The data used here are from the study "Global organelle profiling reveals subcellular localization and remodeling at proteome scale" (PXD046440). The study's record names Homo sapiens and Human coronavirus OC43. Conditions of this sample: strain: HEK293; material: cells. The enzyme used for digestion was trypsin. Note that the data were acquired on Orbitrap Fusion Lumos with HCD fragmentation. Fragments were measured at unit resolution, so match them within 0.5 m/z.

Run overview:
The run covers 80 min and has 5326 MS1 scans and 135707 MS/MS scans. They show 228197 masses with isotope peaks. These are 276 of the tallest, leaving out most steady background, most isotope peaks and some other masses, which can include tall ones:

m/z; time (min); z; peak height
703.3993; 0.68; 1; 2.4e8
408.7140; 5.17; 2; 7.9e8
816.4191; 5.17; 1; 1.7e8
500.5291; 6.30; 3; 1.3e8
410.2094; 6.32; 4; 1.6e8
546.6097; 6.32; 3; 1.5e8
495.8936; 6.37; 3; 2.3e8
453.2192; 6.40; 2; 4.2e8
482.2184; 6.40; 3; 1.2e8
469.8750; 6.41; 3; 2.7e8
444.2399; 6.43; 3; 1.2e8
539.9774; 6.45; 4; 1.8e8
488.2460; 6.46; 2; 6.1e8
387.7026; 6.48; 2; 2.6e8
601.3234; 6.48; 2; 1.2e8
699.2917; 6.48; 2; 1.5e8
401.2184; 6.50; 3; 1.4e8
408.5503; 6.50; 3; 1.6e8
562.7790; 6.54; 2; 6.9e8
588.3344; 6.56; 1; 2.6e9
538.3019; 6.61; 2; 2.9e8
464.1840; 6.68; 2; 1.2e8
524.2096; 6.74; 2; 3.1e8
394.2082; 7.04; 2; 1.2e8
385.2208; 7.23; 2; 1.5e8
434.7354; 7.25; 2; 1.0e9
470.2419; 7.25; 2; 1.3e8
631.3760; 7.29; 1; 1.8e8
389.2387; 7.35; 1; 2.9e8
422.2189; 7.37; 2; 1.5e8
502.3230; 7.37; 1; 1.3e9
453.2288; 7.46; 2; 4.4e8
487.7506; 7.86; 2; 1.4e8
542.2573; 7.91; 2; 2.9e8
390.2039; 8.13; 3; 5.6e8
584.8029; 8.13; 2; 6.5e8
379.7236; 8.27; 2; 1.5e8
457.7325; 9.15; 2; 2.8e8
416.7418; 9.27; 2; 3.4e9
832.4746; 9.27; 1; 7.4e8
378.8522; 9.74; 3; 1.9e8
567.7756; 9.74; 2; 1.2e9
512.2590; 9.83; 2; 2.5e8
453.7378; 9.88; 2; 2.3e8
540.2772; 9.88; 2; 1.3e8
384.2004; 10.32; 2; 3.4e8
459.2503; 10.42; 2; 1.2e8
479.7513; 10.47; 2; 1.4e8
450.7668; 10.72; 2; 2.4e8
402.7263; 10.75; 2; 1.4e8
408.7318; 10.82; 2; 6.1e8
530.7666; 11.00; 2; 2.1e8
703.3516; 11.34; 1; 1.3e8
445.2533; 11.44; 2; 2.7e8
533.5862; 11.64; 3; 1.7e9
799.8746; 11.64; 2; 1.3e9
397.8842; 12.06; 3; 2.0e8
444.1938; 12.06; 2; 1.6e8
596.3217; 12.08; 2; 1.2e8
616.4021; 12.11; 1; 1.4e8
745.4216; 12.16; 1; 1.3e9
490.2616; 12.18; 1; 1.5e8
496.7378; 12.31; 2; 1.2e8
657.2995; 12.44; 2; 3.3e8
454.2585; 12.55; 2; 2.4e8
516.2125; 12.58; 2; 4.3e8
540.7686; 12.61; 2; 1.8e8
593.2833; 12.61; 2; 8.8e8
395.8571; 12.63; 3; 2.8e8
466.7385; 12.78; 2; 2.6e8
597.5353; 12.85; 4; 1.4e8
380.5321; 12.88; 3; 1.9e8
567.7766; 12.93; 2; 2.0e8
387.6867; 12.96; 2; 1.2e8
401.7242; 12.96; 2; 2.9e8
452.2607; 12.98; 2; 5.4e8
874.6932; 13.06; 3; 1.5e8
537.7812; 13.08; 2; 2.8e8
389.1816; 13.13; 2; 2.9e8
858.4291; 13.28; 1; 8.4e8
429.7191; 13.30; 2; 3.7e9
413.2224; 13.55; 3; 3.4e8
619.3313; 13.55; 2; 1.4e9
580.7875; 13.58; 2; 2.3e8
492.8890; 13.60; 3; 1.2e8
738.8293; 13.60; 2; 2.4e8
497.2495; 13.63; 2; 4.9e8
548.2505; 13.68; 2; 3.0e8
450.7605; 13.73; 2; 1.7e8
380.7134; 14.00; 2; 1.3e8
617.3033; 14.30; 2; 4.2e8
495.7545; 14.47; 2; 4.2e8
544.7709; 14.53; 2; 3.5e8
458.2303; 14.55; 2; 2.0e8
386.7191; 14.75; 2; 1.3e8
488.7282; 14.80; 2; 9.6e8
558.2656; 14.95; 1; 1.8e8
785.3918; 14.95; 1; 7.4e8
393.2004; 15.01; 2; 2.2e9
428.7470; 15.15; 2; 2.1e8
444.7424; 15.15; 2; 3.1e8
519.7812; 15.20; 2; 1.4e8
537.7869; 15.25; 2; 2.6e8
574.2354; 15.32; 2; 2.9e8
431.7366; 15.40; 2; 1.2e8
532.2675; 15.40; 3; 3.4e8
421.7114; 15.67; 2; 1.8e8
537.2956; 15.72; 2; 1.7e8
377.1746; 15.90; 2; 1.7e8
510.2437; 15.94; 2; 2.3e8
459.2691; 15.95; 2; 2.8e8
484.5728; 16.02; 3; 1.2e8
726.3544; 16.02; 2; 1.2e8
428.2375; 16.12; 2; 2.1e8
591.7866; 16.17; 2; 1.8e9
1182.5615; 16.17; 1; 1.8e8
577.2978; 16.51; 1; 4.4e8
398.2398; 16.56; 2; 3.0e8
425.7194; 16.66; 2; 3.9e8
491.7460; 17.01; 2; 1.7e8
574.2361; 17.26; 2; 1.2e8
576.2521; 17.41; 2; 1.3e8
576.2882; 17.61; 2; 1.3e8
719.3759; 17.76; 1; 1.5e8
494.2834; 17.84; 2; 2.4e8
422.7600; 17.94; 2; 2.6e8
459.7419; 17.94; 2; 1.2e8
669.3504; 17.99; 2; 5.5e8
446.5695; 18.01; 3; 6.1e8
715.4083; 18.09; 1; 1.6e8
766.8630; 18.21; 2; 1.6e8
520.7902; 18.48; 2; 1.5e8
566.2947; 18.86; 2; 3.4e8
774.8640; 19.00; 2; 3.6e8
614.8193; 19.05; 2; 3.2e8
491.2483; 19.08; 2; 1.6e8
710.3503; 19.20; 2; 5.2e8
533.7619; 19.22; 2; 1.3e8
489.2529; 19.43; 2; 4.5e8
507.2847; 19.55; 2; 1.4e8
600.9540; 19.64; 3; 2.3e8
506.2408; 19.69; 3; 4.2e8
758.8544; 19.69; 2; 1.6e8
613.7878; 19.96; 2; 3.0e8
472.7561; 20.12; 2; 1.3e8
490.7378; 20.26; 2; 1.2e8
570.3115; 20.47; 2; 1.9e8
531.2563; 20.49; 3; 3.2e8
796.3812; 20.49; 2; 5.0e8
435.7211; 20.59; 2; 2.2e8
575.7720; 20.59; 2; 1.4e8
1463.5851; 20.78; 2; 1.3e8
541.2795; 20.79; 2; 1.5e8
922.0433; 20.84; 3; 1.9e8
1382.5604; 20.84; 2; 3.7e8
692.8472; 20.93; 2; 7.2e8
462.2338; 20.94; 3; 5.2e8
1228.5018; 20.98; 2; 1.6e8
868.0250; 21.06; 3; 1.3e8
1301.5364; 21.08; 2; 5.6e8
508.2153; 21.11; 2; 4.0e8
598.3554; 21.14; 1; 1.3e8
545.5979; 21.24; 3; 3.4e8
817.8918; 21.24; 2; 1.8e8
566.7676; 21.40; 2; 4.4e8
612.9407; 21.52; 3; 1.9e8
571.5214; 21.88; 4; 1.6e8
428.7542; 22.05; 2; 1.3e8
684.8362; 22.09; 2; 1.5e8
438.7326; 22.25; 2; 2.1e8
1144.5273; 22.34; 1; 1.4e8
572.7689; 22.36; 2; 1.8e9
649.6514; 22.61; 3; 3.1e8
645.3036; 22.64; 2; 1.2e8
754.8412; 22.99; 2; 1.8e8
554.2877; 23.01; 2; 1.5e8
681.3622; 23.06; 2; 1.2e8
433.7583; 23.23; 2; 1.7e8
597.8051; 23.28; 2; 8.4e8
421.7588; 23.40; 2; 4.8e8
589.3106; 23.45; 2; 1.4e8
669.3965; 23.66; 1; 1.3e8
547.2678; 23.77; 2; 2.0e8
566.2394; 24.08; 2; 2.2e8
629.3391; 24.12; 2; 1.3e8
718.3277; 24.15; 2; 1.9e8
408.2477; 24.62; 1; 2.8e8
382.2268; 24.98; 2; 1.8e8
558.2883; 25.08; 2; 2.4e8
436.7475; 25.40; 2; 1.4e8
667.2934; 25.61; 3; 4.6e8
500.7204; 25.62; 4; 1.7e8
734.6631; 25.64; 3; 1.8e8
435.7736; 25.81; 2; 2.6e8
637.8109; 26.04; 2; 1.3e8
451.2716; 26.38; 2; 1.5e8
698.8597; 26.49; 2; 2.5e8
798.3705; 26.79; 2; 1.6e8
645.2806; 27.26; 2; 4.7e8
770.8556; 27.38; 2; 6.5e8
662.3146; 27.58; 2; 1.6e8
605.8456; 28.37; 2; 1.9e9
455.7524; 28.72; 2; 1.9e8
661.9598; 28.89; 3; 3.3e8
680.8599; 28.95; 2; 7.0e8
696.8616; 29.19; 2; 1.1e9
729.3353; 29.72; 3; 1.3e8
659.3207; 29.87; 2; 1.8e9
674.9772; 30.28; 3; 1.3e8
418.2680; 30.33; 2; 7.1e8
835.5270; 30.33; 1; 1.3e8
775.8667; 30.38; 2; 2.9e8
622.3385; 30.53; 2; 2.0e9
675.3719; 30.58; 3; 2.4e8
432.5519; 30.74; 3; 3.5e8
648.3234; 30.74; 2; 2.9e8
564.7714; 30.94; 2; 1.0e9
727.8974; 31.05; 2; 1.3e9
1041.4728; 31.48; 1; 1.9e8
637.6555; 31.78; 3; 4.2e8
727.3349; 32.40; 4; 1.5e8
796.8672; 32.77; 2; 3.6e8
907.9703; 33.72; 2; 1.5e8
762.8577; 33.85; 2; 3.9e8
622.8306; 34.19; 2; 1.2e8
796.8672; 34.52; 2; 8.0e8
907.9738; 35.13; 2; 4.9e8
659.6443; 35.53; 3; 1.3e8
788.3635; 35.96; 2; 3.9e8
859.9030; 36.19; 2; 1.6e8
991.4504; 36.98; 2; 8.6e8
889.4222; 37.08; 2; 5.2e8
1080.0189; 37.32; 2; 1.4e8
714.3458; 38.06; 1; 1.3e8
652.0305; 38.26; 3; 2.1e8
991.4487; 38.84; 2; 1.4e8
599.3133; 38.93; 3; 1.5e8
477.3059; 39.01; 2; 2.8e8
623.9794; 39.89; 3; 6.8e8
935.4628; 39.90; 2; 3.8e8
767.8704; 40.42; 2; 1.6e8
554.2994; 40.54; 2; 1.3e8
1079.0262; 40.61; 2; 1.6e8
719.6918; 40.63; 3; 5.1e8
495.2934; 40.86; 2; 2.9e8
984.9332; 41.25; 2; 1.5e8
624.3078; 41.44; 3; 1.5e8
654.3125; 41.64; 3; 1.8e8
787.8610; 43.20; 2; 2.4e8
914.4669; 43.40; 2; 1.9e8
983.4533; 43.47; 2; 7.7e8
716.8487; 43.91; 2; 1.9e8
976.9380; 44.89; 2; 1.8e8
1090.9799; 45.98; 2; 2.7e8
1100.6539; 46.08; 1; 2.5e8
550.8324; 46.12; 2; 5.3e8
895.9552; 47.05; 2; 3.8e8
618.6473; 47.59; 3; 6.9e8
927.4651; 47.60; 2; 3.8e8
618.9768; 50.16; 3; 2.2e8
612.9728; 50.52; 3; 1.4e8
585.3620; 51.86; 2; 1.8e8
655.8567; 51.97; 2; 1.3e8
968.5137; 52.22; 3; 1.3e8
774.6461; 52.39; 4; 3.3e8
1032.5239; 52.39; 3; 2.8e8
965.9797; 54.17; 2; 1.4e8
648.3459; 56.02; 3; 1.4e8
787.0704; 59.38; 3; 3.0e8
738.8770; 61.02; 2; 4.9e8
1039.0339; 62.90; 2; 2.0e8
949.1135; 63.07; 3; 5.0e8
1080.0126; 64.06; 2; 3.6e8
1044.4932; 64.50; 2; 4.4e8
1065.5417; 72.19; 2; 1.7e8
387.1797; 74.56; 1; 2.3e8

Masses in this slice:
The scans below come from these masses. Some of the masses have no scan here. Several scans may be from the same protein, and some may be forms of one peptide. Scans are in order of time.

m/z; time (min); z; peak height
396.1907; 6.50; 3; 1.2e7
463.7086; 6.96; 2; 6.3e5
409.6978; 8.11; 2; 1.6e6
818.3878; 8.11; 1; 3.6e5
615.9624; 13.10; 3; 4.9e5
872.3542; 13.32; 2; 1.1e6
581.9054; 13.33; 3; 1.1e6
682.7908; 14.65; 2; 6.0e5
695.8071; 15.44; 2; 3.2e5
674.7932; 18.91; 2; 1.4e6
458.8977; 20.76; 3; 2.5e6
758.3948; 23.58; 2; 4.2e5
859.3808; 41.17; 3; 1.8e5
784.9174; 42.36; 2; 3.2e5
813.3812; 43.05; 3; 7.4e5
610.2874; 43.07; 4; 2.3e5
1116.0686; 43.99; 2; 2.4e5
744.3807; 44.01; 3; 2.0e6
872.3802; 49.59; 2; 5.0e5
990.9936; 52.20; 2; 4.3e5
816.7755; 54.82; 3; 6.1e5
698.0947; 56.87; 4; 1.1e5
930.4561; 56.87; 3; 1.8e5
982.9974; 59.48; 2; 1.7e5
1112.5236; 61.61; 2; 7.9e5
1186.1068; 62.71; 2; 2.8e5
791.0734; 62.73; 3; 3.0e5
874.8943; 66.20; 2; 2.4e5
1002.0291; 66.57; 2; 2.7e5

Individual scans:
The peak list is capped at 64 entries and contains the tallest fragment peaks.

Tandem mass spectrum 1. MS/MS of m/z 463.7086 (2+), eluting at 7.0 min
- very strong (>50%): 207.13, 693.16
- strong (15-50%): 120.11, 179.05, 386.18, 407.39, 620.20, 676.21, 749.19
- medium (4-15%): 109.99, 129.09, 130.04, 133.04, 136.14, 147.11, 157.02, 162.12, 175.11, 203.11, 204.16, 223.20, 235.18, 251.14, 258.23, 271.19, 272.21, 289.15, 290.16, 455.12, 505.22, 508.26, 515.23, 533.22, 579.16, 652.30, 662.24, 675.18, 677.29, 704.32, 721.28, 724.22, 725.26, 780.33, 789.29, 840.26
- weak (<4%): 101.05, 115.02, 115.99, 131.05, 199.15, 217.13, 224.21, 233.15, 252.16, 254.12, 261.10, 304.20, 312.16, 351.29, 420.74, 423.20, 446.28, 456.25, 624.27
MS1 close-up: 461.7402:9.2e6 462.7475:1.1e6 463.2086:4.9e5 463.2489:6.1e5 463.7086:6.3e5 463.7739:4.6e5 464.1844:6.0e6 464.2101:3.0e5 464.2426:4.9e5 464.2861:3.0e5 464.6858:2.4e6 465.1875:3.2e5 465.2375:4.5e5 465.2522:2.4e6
Fragment annotation: 147.11 y1, 407.39 y3, 508.26 y4, 724.22 y6, 203.11 b2, 780.33 b7, 129.09 y1-H2O, 272.21 b3-H2O, 175.11 a2, 136.14 imm Y, 725.26 y6 13C
Ranked matches: {"SDSETPYK": "highly likely"}

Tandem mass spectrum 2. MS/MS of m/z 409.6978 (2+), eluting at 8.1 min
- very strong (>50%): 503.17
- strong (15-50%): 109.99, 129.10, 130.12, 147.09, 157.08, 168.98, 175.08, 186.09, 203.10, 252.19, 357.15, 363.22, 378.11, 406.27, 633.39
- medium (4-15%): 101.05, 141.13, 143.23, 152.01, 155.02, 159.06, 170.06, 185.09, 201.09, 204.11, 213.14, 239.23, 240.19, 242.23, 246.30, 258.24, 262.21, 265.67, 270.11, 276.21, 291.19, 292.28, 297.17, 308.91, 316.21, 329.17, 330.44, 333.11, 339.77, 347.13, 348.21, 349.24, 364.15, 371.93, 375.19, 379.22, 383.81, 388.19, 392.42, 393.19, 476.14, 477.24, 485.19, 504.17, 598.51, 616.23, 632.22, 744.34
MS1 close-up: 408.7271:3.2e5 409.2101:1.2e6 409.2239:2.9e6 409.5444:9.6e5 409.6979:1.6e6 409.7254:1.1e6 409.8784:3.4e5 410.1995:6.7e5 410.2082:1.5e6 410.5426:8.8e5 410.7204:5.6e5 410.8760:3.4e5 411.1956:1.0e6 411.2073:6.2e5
Fragment annotation: 147.09 y1, 262.21 y2, 406.27 y4, 503.17 y5, 252.19 y5++, 616.23 y6, 203.10 b2, 316.21 b3, 129.10 y1-H2O, 388.19 y4-H2O, 485.19 y5-H2O, 185.09 b2-H2O, 175.08 a2, 504.17 y5 13C
Ranked matches: {"SDLPGSDK": "almost certain"}

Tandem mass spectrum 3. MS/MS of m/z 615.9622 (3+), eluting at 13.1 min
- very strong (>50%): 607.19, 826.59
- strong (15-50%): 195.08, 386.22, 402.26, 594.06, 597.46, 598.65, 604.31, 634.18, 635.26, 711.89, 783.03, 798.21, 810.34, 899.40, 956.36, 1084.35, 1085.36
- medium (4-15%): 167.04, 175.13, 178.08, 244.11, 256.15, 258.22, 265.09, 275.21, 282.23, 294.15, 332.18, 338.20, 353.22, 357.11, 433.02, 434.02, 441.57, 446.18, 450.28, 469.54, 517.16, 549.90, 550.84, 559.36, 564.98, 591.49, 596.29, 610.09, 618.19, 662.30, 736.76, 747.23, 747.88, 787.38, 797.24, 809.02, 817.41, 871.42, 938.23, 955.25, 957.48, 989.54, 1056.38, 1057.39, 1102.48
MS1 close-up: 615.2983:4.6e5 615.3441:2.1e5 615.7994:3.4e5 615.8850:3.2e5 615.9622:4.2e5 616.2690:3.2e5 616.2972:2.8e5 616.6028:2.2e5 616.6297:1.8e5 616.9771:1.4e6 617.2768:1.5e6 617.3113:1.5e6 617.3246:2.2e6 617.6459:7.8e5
Fragment annotation: 175.13 y1, 594.06 y10++, 662.30 y11++, 711.89 y12++, 783.03 y14++, 826.59 y15++, 195.08 b2, 282.23 b3, 353.22 b4, 817.41 y15-H2O++, 167.04 a2, 747.23 b8 or y13++, 610.09 parent-H2O+++
Ranked matches: {"GHSAAVHSFAFSNDSRR": "almost certain"}

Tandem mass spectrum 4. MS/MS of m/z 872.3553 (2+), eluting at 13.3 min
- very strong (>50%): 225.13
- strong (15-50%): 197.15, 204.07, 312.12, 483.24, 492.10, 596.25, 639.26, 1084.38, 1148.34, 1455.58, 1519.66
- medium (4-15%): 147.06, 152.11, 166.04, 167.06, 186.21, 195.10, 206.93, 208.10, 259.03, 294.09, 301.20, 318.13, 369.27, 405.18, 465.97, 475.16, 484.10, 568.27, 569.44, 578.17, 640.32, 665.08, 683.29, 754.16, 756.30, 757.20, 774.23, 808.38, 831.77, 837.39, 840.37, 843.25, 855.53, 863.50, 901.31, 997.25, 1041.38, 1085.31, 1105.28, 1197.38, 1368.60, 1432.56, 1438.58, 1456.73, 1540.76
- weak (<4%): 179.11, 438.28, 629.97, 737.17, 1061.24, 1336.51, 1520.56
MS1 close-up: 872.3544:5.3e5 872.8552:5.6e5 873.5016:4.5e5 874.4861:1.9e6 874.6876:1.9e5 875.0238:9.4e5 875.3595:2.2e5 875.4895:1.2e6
Fragment annotation: 147.06 y1, 204.07 y2, 318.13 y3, 405.18 y4, 492.10 y5, 639.26 y6, 754.16 y7, 901.31 y8, 1061.24 y9, 1148.34 y10, 1432.56 y13, 1519.66 y14, 225.13 b2, 312.12 b3, 369.27 b4, 483.24 b5, 596.25 b6, 683.29 b7, 843.25 b8, 1105.28 b10, 186.21 y2-H2O, 301.20 y3-NH3, 475.16 y5-NH3, 206.93 b2-H2O, 294.09 b3-H2O, 578.17 b6-H2O, 197.15 a2, 568.27 a6, 863.50 parent-H2O++, 484.10 b5 13C, 640.32 y6 13C, 1520.56 y14 13C
Ranked matches: {"SHSGNISC[Carbamidomethyl]M[Oxidation]DFSSNGK": "almost certain"}

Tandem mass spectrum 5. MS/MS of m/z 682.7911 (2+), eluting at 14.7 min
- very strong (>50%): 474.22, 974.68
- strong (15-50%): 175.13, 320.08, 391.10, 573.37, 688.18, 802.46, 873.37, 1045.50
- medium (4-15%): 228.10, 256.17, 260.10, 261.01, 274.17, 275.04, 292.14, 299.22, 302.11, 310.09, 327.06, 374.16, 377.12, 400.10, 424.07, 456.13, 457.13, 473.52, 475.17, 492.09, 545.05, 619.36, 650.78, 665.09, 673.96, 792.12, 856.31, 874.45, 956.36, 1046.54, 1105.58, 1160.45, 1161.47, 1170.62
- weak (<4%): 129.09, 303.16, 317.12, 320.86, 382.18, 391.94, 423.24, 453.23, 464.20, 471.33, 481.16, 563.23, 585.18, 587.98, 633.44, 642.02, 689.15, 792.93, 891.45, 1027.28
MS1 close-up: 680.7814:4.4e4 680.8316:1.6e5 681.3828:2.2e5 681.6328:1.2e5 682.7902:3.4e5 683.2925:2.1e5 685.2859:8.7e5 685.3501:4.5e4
Fragment annotation: 175.13 y1, 377.12 y3, 474.22 y4, 573.37 y5, 688.18 y6, 802.46 y7, 873.37 y8, 974.68 y9, 1045.50 y10, 1160.45 y11, 320.08 b2, 391.10 b3, 492.09 b4, 563.23 b5, 891.45 b8, 456.13 y4-H2O, 457.13 y4-NH3, 856.31 y8-NH3, 956.36 y9-H2O, 302.11 b2-H2O, 374.16 b3-NH3, 292.14 a2, 464.20 a4, 391.94 b3 13C, 475.17 y4 13C, 689.15 y6 13C, 1046.54 y10 13C, 1161.47 y11 13C
Ranked matches: {"[Carbamidomethyl]-M[Oxidation]DATANDVPSDR": "more likely than not", "M[Oxidation]D[Carbamidomethyl]ATANDVPSDR": "less likely"}
These differ only in where the modification sits.

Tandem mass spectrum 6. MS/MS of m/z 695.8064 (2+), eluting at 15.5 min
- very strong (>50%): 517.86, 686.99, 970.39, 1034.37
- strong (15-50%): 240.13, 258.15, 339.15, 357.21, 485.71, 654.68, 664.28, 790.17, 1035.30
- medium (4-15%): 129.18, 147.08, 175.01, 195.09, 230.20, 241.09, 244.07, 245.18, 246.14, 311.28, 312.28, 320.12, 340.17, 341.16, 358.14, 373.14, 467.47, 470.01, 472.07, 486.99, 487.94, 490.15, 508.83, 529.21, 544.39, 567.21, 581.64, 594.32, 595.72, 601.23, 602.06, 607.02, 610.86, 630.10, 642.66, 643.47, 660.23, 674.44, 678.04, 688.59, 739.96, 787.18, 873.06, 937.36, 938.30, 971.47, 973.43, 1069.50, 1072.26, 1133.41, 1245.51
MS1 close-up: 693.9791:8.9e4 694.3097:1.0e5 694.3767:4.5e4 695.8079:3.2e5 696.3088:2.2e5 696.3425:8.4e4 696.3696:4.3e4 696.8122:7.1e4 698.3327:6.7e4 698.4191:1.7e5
Fragment annotation: 175.01 y1, 472.07 y4, 529.21 y5, 630.10 y6, 790.17 y7, 937.36 y8, 1034.37 y9, 517.86 y9++, 1133.41 y10, 567.21 y10++, 258.15 b2, 357.21 b3, 601.23 b5, 1245.51 y11-NH3, 240.13 b2-H2O, 339.15 b3-H2O, 230.20 a2, 686.99 parent-H2O++, 938.30 y8 13C, 1035.30 y9 13C
Ranked matches: {"QEVPM[Oxidation]C[Carbamidomethyl]TGPEAR": "almost certain"}

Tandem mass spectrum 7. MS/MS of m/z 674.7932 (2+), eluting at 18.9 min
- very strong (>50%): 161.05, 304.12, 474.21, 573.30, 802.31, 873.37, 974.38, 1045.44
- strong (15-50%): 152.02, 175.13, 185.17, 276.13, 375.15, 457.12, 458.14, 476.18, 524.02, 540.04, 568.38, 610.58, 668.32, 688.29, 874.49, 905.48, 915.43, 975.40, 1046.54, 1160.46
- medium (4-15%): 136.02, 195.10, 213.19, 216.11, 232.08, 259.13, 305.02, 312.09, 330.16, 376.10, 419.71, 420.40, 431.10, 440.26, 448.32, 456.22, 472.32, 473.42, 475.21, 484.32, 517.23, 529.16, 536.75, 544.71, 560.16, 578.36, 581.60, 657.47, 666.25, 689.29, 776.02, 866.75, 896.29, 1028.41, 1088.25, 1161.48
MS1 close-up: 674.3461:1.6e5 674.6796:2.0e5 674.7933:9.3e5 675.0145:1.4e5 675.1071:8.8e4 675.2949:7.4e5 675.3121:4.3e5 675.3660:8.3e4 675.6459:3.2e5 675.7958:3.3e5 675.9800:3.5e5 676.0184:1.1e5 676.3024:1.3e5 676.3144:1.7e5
Fragment annotation: 175.13 y1, 474.21 y4, 573.30 y5, 688.29 y6, 802.31 y7, 873.37 y8, 974.38 y9, 1045.44 y10, 1160.46 y11, 304.12 b2, 375.15 b3, 476.18 b4, 456.22 y4-H2O, 457.12 y4-NH3, 1028.41 y10-NH3, 458.14 b4-H2O, 529.16 b5-H2O, 161.05 a1, 276.13 a2, 376.10 b3 13C, 475.21 y4 13C, 689.29 y6 13C, 874.49 y8 13C, 975.40 y9 13C, 1046.54 y10 13C, 1161.48 y11 13C
Ranked matches: {"[Carbamidomethyl]-MDATANDVPSDR": "highly likely"}

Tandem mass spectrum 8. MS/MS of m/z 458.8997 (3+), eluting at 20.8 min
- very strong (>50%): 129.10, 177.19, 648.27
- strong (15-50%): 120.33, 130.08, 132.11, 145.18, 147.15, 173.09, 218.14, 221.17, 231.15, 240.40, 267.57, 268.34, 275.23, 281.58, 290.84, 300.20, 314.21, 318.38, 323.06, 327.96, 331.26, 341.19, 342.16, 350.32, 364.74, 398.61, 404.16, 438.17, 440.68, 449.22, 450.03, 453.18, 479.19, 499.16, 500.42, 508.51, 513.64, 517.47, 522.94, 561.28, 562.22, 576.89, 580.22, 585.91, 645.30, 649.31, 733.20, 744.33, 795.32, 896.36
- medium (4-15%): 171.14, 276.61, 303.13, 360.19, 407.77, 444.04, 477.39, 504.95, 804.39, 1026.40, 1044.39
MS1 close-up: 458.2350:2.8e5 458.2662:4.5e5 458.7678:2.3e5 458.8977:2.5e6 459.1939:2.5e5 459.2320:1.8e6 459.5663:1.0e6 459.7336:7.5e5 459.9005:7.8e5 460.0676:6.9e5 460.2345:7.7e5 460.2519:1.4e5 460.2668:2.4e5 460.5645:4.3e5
Fragment annotation: 147.15 y1, 218.14 y2, 331.26 y3, 561.28 y5, 648.27 y6, 795.32 y7, 896.36 y8, 517.47 y9++, 585.91 y10++, 342.16 b2, 479.19 b3, 580.22 b4, 290.84 b4++, 407.77 b6++, 1044.39 b8, 522.94 b8++, 129.10 y1-H2O, 1026.40 b8-H2O, 177.19 a1, 314.21 y3-NH3 or a2, 398.61 b6-H2O++ or y7++, 449.22 y8++ or b7-H2O++, 453.18 parent-H2O+++, 649.31 y6 13C
Ranked matches: {"[Carbamidomethyl]-FHHTFSTEIAK": "highly likely"}

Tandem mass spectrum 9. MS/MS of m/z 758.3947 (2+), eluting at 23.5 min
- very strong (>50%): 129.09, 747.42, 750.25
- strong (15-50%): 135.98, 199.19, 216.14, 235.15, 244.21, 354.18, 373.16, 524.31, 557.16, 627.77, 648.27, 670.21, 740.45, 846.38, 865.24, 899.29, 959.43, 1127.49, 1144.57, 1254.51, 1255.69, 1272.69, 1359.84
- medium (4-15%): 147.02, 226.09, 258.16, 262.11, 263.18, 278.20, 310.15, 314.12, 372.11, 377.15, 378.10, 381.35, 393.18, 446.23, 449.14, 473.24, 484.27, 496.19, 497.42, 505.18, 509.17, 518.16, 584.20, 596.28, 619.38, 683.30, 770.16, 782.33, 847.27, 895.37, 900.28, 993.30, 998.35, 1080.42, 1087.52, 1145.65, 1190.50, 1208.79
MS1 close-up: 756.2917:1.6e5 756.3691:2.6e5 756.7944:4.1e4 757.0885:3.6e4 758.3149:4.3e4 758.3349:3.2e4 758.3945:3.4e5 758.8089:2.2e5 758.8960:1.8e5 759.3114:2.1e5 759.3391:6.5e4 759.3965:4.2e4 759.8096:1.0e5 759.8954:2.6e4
Fragment annotation: 147.02 y1, 373.16 y3, 648.27 y5, 747.42 y6, 846.38 y7, 959.43 y8, 1087.52 y9, 1144.57 y10, 1272.69 y11, 1359.84 y12, 244.21 b2, 372.11 b3, 557.16 b5, 670.21 b6, 258.16 y2-H2O, 484.27 y4-NH3, 1127.49 y10-NH3, 1255.69 y11-NH3, 226.09 b2-H2O, 354.18 b3-H2O, 129.09 a1, 216.14 a2, 750.25 parent-NH3++, 847.27 y7 13C, 1145.65 y10 13C
Ranked matches: {"[Carbamidomethyl]-VSQGQLVVM[Oxidation]QPEK": "more likely than not"}

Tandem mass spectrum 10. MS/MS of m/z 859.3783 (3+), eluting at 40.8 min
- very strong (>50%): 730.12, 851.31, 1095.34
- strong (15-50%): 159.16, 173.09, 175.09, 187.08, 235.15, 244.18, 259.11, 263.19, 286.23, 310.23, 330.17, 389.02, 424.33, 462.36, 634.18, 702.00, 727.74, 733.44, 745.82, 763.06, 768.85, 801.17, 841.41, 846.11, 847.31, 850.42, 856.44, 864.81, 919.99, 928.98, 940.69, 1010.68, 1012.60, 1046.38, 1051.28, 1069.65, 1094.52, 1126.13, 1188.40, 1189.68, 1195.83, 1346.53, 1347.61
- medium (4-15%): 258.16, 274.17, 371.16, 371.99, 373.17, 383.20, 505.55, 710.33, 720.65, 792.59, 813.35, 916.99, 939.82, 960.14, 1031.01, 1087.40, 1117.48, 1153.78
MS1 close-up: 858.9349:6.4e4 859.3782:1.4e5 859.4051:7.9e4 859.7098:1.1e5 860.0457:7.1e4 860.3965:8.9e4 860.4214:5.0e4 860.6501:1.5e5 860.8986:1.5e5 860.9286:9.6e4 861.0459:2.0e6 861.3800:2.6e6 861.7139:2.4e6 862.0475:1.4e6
Fragment annotation: 310.23 y2, 710.33 y5, 1051.28 y8, 801.17 y13++, 864.81 y14++, 928.98 y15++, 1010.68 y16++, 1046.38 y17++, 1094.52 y18++, 730.12 y18+++, 1195.83 y20++, 187.08 b2, 274.17 b3, 389.02 b4, 727.74 b13++, 371.16 b4-H2O, 159.16 a2
Ranked matches: {"GESDPAYQQYQ[Deamidated]DAANNLREDYK": "about even", "GESDPAYQQ[Deamidated]YQDAANNLREDYK": "less likely", "GESDPAYQQYQDAAN[Deamidated]NLREDYK": "less likely", "GESDPAYQ[Deamidated]QYQDAANNLREDYK": "less likely"}
These differ only in where the modification sits.

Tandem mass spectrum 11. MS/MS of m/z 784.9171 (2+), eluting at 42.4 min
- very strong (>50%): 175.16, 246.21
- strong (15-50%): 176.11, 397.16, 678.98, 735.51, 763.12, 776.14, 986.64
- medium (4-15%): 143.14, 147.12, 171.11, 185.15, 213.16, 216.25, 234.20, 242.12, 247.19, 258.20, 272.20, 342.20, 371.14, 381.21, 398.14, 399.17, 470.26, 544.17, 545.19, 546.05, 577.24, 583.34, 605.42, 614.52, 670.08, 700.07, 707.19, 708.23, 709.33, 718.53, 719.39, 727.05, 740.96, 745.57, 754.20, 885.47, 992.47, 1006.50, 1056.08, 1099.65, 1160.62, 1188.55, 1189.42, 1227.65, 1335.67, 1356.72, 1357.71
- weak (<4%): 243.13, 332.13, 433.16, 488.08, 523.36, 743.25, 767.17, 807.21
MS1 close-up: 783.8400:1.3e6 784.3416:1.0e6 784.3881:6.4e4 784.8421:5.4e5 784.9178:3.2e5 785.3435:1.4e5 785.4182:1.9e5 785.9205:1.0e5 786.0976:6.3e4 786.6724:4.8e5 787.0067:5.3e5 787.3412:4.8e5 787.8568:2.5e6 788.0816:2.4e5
Fragment annotation: 147.12 y1, 234.20 y2, 670.08 y12++, 488.08 b4, 1099.65 b10, 1335.67 b12, 216.25 y2-H2O, 1006.50 y9-H2O, 213.16 b2-H2O, 342.20 b3-NH3, 776.14 parent-H2O++
Ranked matches: {"TEKEGLTPKDHVSK": "more likely than not"}

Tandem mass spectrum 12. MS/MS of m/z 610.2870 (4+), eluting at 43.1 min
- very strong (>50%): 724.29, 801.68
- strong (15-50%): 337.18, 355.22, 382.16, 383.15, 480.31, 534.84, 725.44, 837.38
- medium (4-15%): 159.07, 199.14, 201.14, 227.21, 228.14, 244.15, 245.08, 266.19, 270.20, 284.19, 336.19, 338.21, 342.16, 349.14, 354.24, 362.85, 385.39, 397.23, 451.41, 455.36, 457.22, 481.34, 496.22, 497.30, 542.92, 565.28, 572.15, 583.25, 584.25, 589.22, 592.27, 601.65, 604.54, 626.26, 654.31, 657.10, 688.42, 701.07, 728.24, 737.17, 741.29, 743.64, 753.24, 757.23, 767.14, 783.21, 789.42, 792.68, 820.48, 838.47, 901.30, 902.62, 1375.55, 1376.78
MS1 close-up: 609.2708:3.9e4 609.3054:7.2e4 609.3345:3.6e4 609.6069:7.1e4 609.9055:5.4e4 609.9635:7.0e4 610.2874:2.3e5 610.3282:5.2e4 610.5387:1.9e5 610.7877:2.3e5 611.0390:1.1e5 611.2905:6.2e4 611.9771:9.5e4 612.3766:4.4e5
Fragment annotation: 284.19 y2, 397.23 y3, 199.14 y3++, 583.25 y4, 654.31 y5, 741.29 y6, 901.30 y7, 451.41 y7++, 1375.55 y11, 688.42 y11++, 801.68 y13++, 534.84 y13+++, 270.20 b2, 480.31 b4, 724.29 b6, 837.38 b7, 266.19 y2-H2O, 565.28 y4-H2O, 349.14 b3-H2O, 592.27 b5-NH3, 820.48 b7-NH3, 792.68 y13-H2O++ or y13-NH3++, 159.07 imm W, 481.34 b4 13C, 725.44 b6 13C, 838.47 b7 13C
Ranked matches: {"RIPLEDIPEDDDEC[Carbamidomethyl]SAWLHK": "almost certain"}

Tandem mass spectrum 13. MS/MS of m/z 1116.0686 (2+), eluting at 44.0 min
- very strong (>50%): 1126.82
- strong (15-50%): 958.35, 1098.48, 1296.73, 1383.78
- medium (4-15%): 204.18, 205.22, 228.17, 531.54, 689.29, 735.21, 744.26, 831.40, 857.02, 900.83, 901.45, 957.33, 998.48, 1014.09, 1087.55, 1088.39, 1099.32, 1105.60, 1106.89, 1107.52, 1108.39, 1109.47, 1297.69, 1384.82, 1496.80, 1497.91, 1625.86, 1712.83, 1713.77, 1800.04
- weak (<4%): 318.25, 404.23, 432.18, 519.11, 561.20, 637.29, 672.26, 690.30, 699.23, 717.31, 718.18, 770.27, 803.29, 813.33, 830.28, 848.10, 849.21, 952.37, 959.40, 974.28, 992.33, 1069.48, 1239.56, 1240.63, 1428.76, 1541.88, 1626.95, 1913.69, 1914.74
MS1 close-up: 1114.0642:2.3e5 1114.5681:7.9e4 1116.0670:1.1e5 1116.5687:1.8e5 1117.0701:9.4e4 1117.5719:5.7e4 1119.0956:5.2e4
Fragment annotation: 689.29 y6, 901.45 y8, 958.35 y9, 1126.82 y11, 1239.56 y12, 1296.73 y13, 1383.78 y14, 1496.80 y15, 1625.86 y16, 1712.83 y17, 857.02 y17++, 1800.04 y18, 957.33 y19++, 1014.09 y20++, 205.22 b2, 318.25 b3, 432.18 b4, 519.11 b5, 735.21 b7, 992.33 b10, 1105.60 b11, 672.26 y6-NH3, 717.31 b7-H2O, 830.28 b8-H2O, 831.40 b8-NH3, 690.30 y6 13C, 959.40 y9 13C, 1297.69 y13 13C, 1384.82 y14 13C, 1497.91 y15 13C, 1626.95 y16 13C, 1713.77 y17 13C
Ranked matches: {"GFLNSSELSGLPAGPDREGSLK": "almost certain"}

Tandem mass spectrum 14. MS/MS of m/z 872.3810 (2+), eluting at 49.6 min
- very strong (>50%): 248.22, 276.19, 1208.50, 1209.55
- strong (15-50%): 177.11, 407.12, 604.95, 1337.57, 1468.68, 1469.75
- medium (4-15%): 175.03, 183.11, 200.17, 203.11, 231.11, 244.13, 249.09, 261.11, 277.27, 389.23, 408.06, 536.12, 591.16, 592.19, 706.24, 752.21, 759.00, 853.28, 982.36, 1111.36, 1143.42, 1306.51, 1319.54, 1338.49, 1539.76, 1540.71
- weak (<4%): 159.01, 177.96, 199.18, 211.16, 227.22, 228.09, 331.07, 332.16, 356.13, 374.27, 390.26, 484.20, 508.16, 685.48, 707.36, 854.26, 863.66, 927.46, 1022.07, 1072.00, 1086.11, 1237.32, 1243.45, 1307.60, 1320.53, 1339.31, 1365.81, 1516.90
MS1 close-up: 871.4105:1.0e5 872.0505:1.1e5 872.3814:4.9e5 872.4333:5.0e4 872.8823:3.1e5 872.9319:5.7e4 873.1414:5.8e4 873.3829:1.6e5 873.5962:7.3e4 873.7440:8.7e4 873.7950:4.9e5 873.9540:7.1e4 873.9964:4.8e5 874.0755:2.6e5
Fragment annotation: 175.03 y1, 389.23 y3, 591.16 y5, 706.24 y6, 853.28 y7, 982.36 y8, 1111.36 y9, 1208.50 y10, 604.95 y10++, 1337.57 y11, 1468.68 y12, 1539.76 y13, 276.19 b2, 407.12 b3, 536.12 b4, 1319.54 y11-H2O, 177.11 a1, 248.22 a2, 508.16 a4, 390.26 y3 13C, 408.06 b3 13C, 592.19 y5 13C, 707.36 y6 13C, 854.26 y7 13C, 1209.55 y10 13C, 1338.49 y11 13C, 1469.75 y12 13C, 1540.71 y13 13C
Ranked matches: {"[Carbamidomethyl]-FAMEPEEFDSDTLR": "highly likely"}

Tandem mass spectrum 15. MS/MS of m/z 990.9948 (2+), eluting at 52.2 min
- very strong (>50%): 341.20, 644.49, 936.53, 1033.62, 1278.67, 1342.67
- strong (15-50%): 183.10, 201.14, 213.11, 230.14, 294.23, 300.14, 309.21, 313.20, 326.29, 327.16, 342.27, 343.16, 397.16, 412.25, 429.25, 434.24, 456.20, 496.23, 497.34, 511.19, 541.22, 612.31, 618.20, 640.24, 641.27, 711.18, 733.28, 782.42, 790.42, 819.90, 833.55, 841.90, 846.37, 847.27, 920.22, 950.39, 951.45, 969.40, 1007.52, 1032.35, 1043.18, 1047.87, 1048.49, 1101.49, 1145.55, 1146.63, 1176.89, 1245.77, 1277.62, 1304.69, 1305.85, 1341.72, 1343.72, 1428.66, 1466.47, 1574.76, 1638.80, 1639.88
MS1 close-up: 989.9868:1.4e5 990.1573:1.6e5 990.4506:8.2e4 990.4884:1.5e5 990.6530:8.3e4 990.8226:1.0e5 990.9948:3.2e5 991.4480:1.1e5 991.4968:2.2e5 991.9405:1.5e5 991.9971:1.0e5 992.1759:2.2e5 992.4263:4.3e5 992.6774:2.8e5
Fragment annotation: 343.16 y3, 618.20 y5, 733.28 y6, 846.37 y7, 1032.35 y8, 1145.55 y9, 1341.72 y11, 841.90 y14++, 300.14 b3, 397.16 b4, 640.24 b6, 1638.80 b14, 612.31 a6, 641.27 b6 13C, 847.27 y7 13C, 1639.88 b14 13C
Ranked matches: {"IADPDQPVLWLDQM[Oxidation]PAR": "almost certain"}

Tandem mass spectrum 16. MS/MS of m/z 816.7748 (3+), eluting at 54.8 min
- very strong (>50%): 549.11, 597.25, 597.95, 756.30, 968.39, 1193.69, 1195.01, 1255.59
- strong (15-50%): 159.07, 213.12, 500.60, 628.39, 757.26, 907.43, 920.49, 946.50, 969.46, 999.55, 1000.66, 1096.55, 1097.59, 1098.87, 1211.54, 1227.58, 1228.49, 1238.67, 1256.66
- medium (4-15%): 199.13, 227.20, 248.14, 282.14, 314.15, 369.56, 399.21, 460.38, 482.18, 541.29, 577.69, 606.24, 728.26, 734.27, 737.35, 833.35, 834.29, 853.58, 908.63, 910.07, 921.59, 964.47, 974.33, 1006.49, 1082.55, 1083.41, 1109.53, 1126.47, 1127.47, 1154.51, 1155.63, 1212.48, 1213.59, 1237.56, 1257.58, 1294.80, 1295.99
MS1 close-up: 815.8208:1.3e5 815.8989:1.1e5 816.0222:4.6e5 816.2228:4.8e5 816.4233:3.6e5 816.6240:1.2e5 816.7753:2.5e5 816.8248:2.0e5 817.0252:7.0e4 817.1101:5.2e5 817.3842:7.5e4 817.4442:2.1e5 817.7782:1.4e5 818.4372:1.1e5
Fragment annotation: 248.14 y2, 460.38 y4, 999.55 y9, 500.60 y9++, 1096.55 y10, 549.11 y10++, 1193.69 y11, 597.25 y11++, 1294.80 y12, 541.29 b4, 756.30 b6, 853.58 b7, 968.39 b8, 1154.51 b9, 577.69 b9++, 1255.59 b10, 1237.56 b10-H2O, 1126.47 a9, 628.39 b5 or b10++, 159.07 imm W, 757.26 b6 13C, 969.46 b8 13C, 1000.66 y9 13C, 1155.63 b9 13C, 1256.66 b10 13C, 1295.99 y12 13C
Ranked matches: {"[Carbamidomethyl]-VREVSQPDWTPPPEVTLVLTK": "more likely than not"}

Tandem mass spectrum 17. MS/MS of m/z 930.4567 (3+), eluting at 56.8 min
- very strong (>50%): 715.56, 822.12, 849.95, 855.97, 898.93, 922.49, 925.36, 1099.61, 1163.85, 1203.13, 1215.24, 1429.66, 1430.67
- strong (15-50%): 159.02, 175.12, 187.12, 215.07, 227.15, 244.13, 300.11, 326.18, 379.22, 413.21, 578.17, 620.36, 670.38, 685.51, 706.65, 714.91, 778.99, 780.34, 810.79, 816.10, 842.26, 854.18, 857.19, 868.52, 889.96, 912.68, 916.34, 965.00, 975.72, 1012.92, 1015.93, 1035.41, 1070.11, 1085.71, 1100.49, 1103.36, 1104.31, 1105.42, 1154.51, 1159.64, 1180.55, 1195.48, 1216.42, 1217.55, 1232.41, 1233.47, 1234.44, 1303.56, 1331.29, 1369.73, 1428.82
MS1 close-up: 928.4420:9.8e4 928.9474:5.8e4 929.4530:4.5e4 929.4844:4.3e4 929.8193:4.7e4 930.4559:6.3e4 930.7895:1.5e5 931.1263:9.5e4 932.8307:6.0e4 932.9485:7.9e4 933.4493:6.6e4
Fragment annotation: 175.12 y1, 620.36 y5, 975.72 y8, 1103.36 y9, 1428.82 y12, 714.91 y12++, 778.99 y13++, 215.07 b2, 854.18 b7, 1233.47 b10, 1085.71 b18++, 1215.24 b20++, 187.12 a2, 300.11 a3, 1154.51 y19-NH3++ or y19-H2O++, 1234.44 b10 13C
Ranked matches: {"DVLHQNFESYKPEVQELIC[Carbamidomethyl]VADR": "almost certain"}

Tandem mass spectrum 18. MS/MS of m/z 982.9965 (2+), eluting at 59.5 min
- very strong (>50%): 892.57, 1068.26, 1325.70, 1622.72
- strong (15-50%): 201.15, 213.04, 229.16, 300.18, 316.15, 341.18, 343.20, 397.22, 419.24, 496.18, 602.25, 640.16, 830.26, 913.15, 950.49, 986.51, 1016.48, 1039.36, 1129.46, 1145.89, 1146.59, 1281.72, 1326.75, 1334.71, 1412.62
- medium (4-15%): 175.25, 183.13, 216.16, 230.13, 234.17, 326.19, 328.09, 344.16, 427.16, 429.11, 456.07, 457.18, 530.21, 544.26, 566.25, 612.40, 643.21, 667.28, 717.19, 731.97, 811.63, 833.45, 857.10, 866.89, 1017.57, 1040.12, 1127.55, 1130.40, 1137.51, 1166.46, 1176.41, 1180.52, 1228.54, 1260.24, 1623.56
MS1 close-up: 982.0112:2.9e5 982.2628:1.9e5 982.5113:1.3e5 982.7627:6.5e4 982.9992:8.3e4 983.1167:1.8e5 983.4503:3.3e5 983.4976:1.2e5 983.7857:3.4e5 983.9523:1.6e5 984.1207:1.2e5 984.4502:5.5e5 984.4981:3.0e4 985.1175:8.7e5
Compared with scan 15, this peptide measures about 16.00 Da lighter. Recurring here: scan 15's b3, b4, b6 and y3. Moved by the same mass: scan 15's b14 to 1622.72, y5 to 602.25, y6 to 717.19, y7 to 830.26, y8 to 1016.48.
Fragment annotation: 343.20 y3, 602.25 y5, 717.19 y6, 830.26 y7, 1016.48 y8, 1129.46 y9, 1228.54 y10, 1325.70 y11, 833.45 y14++, 300.18 b3, 397.22 b4, 640.16 b6, 1622.72 b14, 326.19 y3-NH3, 457.18 y4-NH3, 1017.57 y8 13C, 1130.40 y9 13C, 1326.75 y11 13C, 1623.56 b14 13C
Ranked matches: {"IADPDQPVLWLDQMPAR": "almost certain"}

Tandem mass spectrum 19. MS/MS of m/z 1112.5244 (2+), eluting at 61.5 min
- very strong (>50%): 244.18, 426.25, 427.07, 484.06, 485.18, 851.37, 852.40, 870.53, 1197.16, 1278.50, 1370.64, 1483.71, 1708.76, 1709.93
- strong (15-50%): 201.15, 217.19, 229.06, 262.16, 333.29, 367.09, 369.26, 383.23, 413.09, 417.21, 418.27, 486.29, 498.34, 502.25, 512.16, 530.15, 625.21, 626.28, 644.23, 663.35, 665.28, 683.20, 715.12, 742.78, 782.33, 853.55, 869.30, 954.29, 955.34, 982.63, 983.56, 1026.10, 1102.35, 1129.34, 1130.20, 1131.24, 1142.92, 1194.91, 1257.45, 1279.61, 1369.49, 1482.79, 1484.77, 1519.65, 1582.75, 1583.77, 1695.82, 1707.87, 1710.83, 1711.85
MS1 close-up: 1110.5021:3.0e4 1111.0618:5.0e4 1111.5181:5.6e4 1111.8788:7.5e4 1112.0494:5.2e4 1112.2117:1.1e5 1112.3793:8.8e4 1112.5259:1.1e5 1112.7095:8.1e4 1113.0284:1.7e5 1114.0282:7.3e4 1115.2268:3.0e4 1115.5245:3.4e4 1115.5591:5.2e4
Fragment annotation: 262.16 y2, 333.29 y3, 1369.49 y12, 1482.79 y13, 530.15 b5, 413.09 b4-H2O, 512.16 b5-H2O, 625.21 b6-H2O, 626.28 b6-NH3
Ranked matches: {"EEN[Deamidated]GVLVLNDANFDNFVADK": "more likely than not"}

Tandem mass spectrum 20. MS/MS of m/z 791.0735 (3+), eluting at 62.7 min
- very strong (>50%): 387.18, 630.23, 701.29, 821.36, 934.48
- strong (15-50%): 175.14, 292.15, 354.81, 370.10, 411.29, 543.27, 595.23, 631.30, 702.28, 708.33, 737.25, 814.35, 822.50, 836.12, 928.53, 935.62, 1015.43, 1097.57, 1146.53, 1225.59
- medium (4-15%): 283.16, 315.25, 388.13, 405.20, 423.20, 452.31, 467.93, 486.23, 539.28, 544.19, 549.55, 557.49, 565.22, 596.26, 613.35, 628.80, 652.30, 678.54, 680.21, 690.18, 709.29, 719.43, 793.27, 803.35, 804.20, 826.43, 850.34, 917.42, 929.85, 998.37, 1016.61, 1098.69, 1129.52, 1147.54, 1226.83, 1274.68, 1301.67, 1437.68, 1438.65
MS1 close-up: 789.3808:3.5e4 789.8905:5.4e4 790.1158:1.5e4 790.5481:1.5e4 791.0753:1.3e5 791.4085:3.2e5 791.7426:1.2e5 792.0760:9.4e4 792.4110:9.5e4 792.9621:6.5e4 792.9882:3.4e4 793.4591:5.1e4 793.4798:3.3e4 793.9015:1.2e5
Fragment annotation: 175.14 y1, 387.18 y3, 486.23 y4, 543.27 y5, 630.23 y6, 701.29 y7, 814.35 y8, 928.53 y9, 1015.43 y10, 1146.53 y11, 1274.68 y12, 1437.68 y13, 719.43 y13++, 283.16 b3, 370.10 b4, 595.23 b6, 708.33 b7, 354.81 b7++, 821.36 b8, 411.29 b8++, 934.48 b9, 467.93 b9++, 1097.57 b10, 1225.59 b11, 613.35 b11++, 836.12 b15++, 998.37 y10-NH3, 628.80 y12-H2O++, 690.18 b7-H2O, 803.35 b8-H2O, 917.42 b9-NH3, 565.22 y11-NH3++ or y11-H2O++, 388.13 y3 13C, 544.19 y5 13C, 596.26 b6 13C, 631.30 y6 13C, 702.28 y7 13C, 709.29 b7 13C, 822.50 b8 13C, 935.62 b9 13C, 1016.61 y10 13C, 1098.69 b10 13C, 1147.54 y11 13C, 1438.65 y13 13C
Ranked matches: {"PGQSPQLLLYQMSNLASGVPDR": "about even", "PGQSPQLLIYQMSNLASGVPDR": "about even"}
Leucine and isoleucine cannot be told apart here.

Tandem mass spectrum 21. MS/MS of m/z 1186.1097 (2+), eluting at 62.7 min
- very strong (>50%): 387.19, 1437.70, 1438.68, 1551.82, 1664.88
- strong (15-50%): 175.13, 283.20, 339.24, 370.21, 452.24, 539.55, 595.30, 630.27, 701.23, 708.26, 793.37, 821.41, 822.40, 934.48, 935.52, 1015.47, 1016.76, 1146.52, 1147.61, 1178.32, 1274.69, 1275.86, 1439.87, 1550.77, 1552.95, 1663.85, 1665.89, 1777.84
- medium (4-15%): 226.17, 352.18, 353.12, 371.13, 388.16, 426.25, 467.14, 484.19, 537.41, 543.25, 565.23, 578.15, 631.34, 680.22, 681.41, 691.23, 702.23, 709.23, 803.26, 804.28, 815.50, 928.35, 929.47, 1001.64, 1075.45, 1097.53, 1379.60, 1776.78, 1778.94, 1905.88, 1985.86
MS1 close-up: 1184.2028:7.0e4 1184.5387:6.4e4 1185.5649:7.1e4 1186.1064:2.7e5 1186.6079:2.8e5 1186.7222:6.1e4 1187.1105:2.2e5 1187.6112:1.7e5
Fragment annotation: 175.13 y1, 387.19 y3, 543.25 y5, 630.27 y6, 701.23 y7, 928.35 y9, 1015.47 y10, 1146.52 y11, 1274.69 y12, 1437.70 y13, 1550.77 y14, 1663.85 y15, 1776.78 y16, 1001.64 y18++, 283.20 b3, 370.21 b4, 467.14 b5, 595.30 b6, 708.26 b7, 821.41 b8, 934.48 b9, 1097.53 b10, 352.18 b4-H2O, 578.15 b6-NH3, 691.23 b7-NH3, 793.37 a8, 371.13 b4 13C, 388.16 y3 13C, 702.23 y7 13C, 709.23 b7 13C, 822.40 b8 13C, 935.52 b9 13C
Ranked matches: {"PGQSPQLLLYQMSNLASGVPDR": "about even", "PGQSPQLLIYQMSNLASGVPDR": "about even"}
Leucine and isoleucine cannot be told apart here.

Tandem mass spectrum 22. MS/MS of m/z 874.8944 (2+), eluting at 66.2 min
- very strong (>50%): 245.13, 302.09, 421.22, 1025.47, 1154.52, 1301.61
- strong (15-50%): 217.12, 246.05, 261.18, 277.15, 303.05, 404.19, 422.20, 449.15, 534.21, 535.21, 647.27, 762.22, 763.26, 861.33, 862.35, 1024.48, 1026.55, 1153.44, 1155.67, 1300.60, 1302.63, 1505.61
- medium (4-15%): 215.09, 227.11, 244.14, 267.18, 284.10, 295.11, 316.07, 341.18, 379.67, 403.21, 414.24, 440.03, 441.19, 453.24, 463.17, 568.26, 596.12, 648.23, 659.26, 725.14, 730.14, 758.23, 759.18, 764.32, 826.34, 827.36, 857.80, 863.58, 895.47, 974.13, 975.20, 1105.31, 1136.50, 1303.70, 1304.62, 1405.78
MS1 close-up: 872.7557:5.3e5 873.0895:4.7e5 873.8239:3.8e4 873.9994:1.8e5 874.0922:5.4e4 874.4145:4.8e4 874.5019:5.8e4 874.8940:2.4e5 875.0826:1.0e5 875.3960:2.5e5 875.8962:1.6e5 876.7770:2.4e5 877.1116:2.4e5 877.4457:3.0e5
Fragment annotation: 261.18 y2, 421.22 y3, 534.21 y4, 647.27 y5, 762.22 y6, 861.33 y7, 1024.48 y8, 1153.44 y9, 1300.60 y10, 245.13 b2, 302.09 b3, 449.15 b4, 596.12 b5, 725.14 b6, 244.14 y2-NH3, 403.21 y3-H2O, 404.19 y3-NH3, 1136.50 y9-NH3, 227.11 b2-H2O, 284.10 b3-H2O, 217.12 a2, 568.26 a5, 422.20 y3 13C, 535.21 y4 13C
Ranked matches: {"DEGFFEYVDILC[Carbamidomethyl]NK": "almost certain"}

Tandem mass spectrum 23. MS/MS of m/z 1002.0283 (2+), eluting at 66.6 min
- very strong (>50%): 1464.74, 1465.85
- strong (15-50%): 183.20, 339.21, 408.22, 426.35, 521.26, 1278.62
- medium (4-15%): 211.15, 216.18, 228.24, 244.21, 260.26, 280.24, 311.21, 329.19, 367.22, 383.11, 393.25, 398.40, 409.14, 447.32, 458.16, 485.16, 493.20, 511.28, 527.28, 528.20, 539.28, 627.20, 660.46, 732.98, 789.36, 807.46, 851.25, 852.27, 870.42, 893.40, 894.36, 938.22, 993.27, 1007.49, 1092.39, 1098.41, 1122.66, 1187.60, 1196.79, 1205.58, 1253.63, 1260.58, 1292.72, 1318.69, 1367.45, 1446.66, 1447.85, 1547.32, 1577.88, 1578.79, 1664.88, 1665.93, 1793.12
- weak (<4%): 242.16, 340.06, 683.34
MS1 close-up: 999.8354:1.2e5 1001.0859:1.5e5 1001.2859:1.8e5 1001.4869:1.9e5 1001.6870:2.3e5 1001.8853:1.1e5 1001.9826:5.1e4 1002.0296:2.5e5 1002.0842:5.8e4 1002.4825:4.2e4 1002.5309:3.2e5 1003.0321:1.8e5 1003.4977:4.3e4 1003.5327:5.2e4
Fragment annotation: 260.26 y2, 660.46 y6, 807.46 y7, 1007.49 y9, 1122.66 y10, 1253.63 y11, 1464.74 y13, 732.98 y13++, 1577.88 y14, 1664.88 y15, 211.15 b2, 339.21 b3, 539.28 b5, 242.16 y2-H2O, 1446.66 y13-H2O, 1447.85 y13-NH3, 408.22 b4-H2O, 521.26 b5-H2O, 183.20 a2, 311.21 a3, 511.28 a5, 426.35 y4-H2O or b4, 993.27 parent-H2O++, 1465.85 y13 13C, 1578.79 y14 13C, 1665.93 y15 13C
Ranked matches: {"PIQSLPNMDSIFSEALLK": "almost certain"}

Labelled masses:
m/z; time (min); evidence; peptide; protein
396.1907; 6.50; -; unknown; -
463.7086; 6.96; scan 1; SDSETPYK; COX18
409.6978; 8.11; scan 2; SDLPGSDK; NHERF2
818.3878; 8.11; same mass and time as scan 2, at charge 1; SDLPGSDK; NHERF2
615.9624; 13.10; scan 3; GHSAAVHSFAFSNDSRR; TBL2
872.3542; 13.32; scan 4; SHSGNISC[Carbamidomethyl]M[Oxidation]DFSSNGK; TBL2
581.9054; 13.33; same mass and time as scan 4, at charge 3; SHSGNISC[Carbamidomethyl]M[Oxidation]DFSSNGK; TBL2
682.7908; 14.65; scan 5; [Carbamidomethyl]-M[Oxidation]DATANDVPSDR (site uncertain); PDIA4
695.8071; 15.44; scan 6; QEVPM[Oxidation]C[Carbamidomethyl]TGPEAR; FAM120B
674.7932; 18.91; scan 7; [Carbamidomethyl]-MDATANDVPSDR; PDIA4
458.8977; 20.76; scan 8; [Carbamidomethyl]-FHHTFSTEIAK; PDIA4
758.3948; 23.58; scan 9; [Carbamidomethyl]-VSQGQLVVM[Oxidation]QPEK (uncertain); PDIA4, if the peptide is right
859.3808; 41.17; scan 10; GESDPAYQQYQ[Deamidated]DAANNLREDYK (site uncertain); PDIA4
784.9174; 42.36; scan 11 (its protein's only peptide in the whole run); TEKEGLTPKDHVSK (uncertain); ZNF620, if the peptide is right (rests on one peptide)
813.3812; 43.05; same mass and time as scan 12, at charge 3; RIPLEDIPEDDDEC[Carbamidomethyl]SAWLHK; AGPAT4
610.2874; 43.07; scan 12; RIPLEDIPEDDDEC[Carbamidomethyl]SAWLHK; AGPAT4
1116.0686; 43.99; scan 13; GFLNSSELSGLPAGPDREGSLK; TSFM
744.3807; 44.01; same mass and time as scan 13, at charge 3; GFLNSSELSGLPAGPDREGSLK; TSFM
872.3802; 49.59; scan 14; [Carbamidomethyl]-FAMEPEEFDSDTLR; PDIA4
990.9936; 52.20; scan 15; IADPDQPVLWLDQM[Oxidation]PAR; TTC13
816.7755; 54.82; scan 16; [Carbamidomethyl]-VREVSQPDWTPPPEVTLVLTK (uncertain); PDIA4, if the peptide is right
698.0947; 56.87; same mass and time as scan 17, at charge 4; DVLHQNFESYKPEVQELIC[Carbamidomethyl]VADR; TTC13
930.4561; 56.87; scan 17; DVLHQNFESYKPEVQELIC[Carbamidomethyl]VADR; TTC13
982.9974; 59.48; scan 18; IADPDQPVLWLDQMPAR; TTC13
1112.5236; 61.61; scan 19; EEN[Deamidated]GVLVLNDANFDNFVADK (uncertain); PDIA4, if the peptide is right
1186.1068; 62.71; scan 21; PGQSPQLLLYQMSNLASGVPDR (I or L uncertain); -
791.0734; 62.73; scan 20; PGQSPQLLLYQMSNLASGVPDR (I or L uncertain); -
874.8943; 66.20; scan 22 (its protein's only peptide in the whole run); DEGFFEYVDILC[Carbamidomethyl]NK; SAMD8 (rests on one peptide)
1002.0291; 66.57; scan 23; PIQSLPNMDSIFSEALLK; EHHADH

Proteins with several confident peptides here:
- Scans 3 and 4: 2 peptides of Transducin beta-like protein 2 (TBL2, Q9Y4P3). These scans cover residues 88-103 and 277-293 of its 447 residues.
- Scans 5, 7, 8, 10 and 14: 4 peptides of Protein disulfide-isomerase A4 (PDIA4, P13667). These scans cover residues 314-346, 486-499 and 583-594 of its 645 residues. Scans 9, 16 and 19 may belong here too.
- Scans 15, 17 and 18: 2 peptides of Tetratricopeptide repeat protein 13 (TTC13, Q8NBP0). These scans cover residues 487-509 and 575-591 of its 860 residues.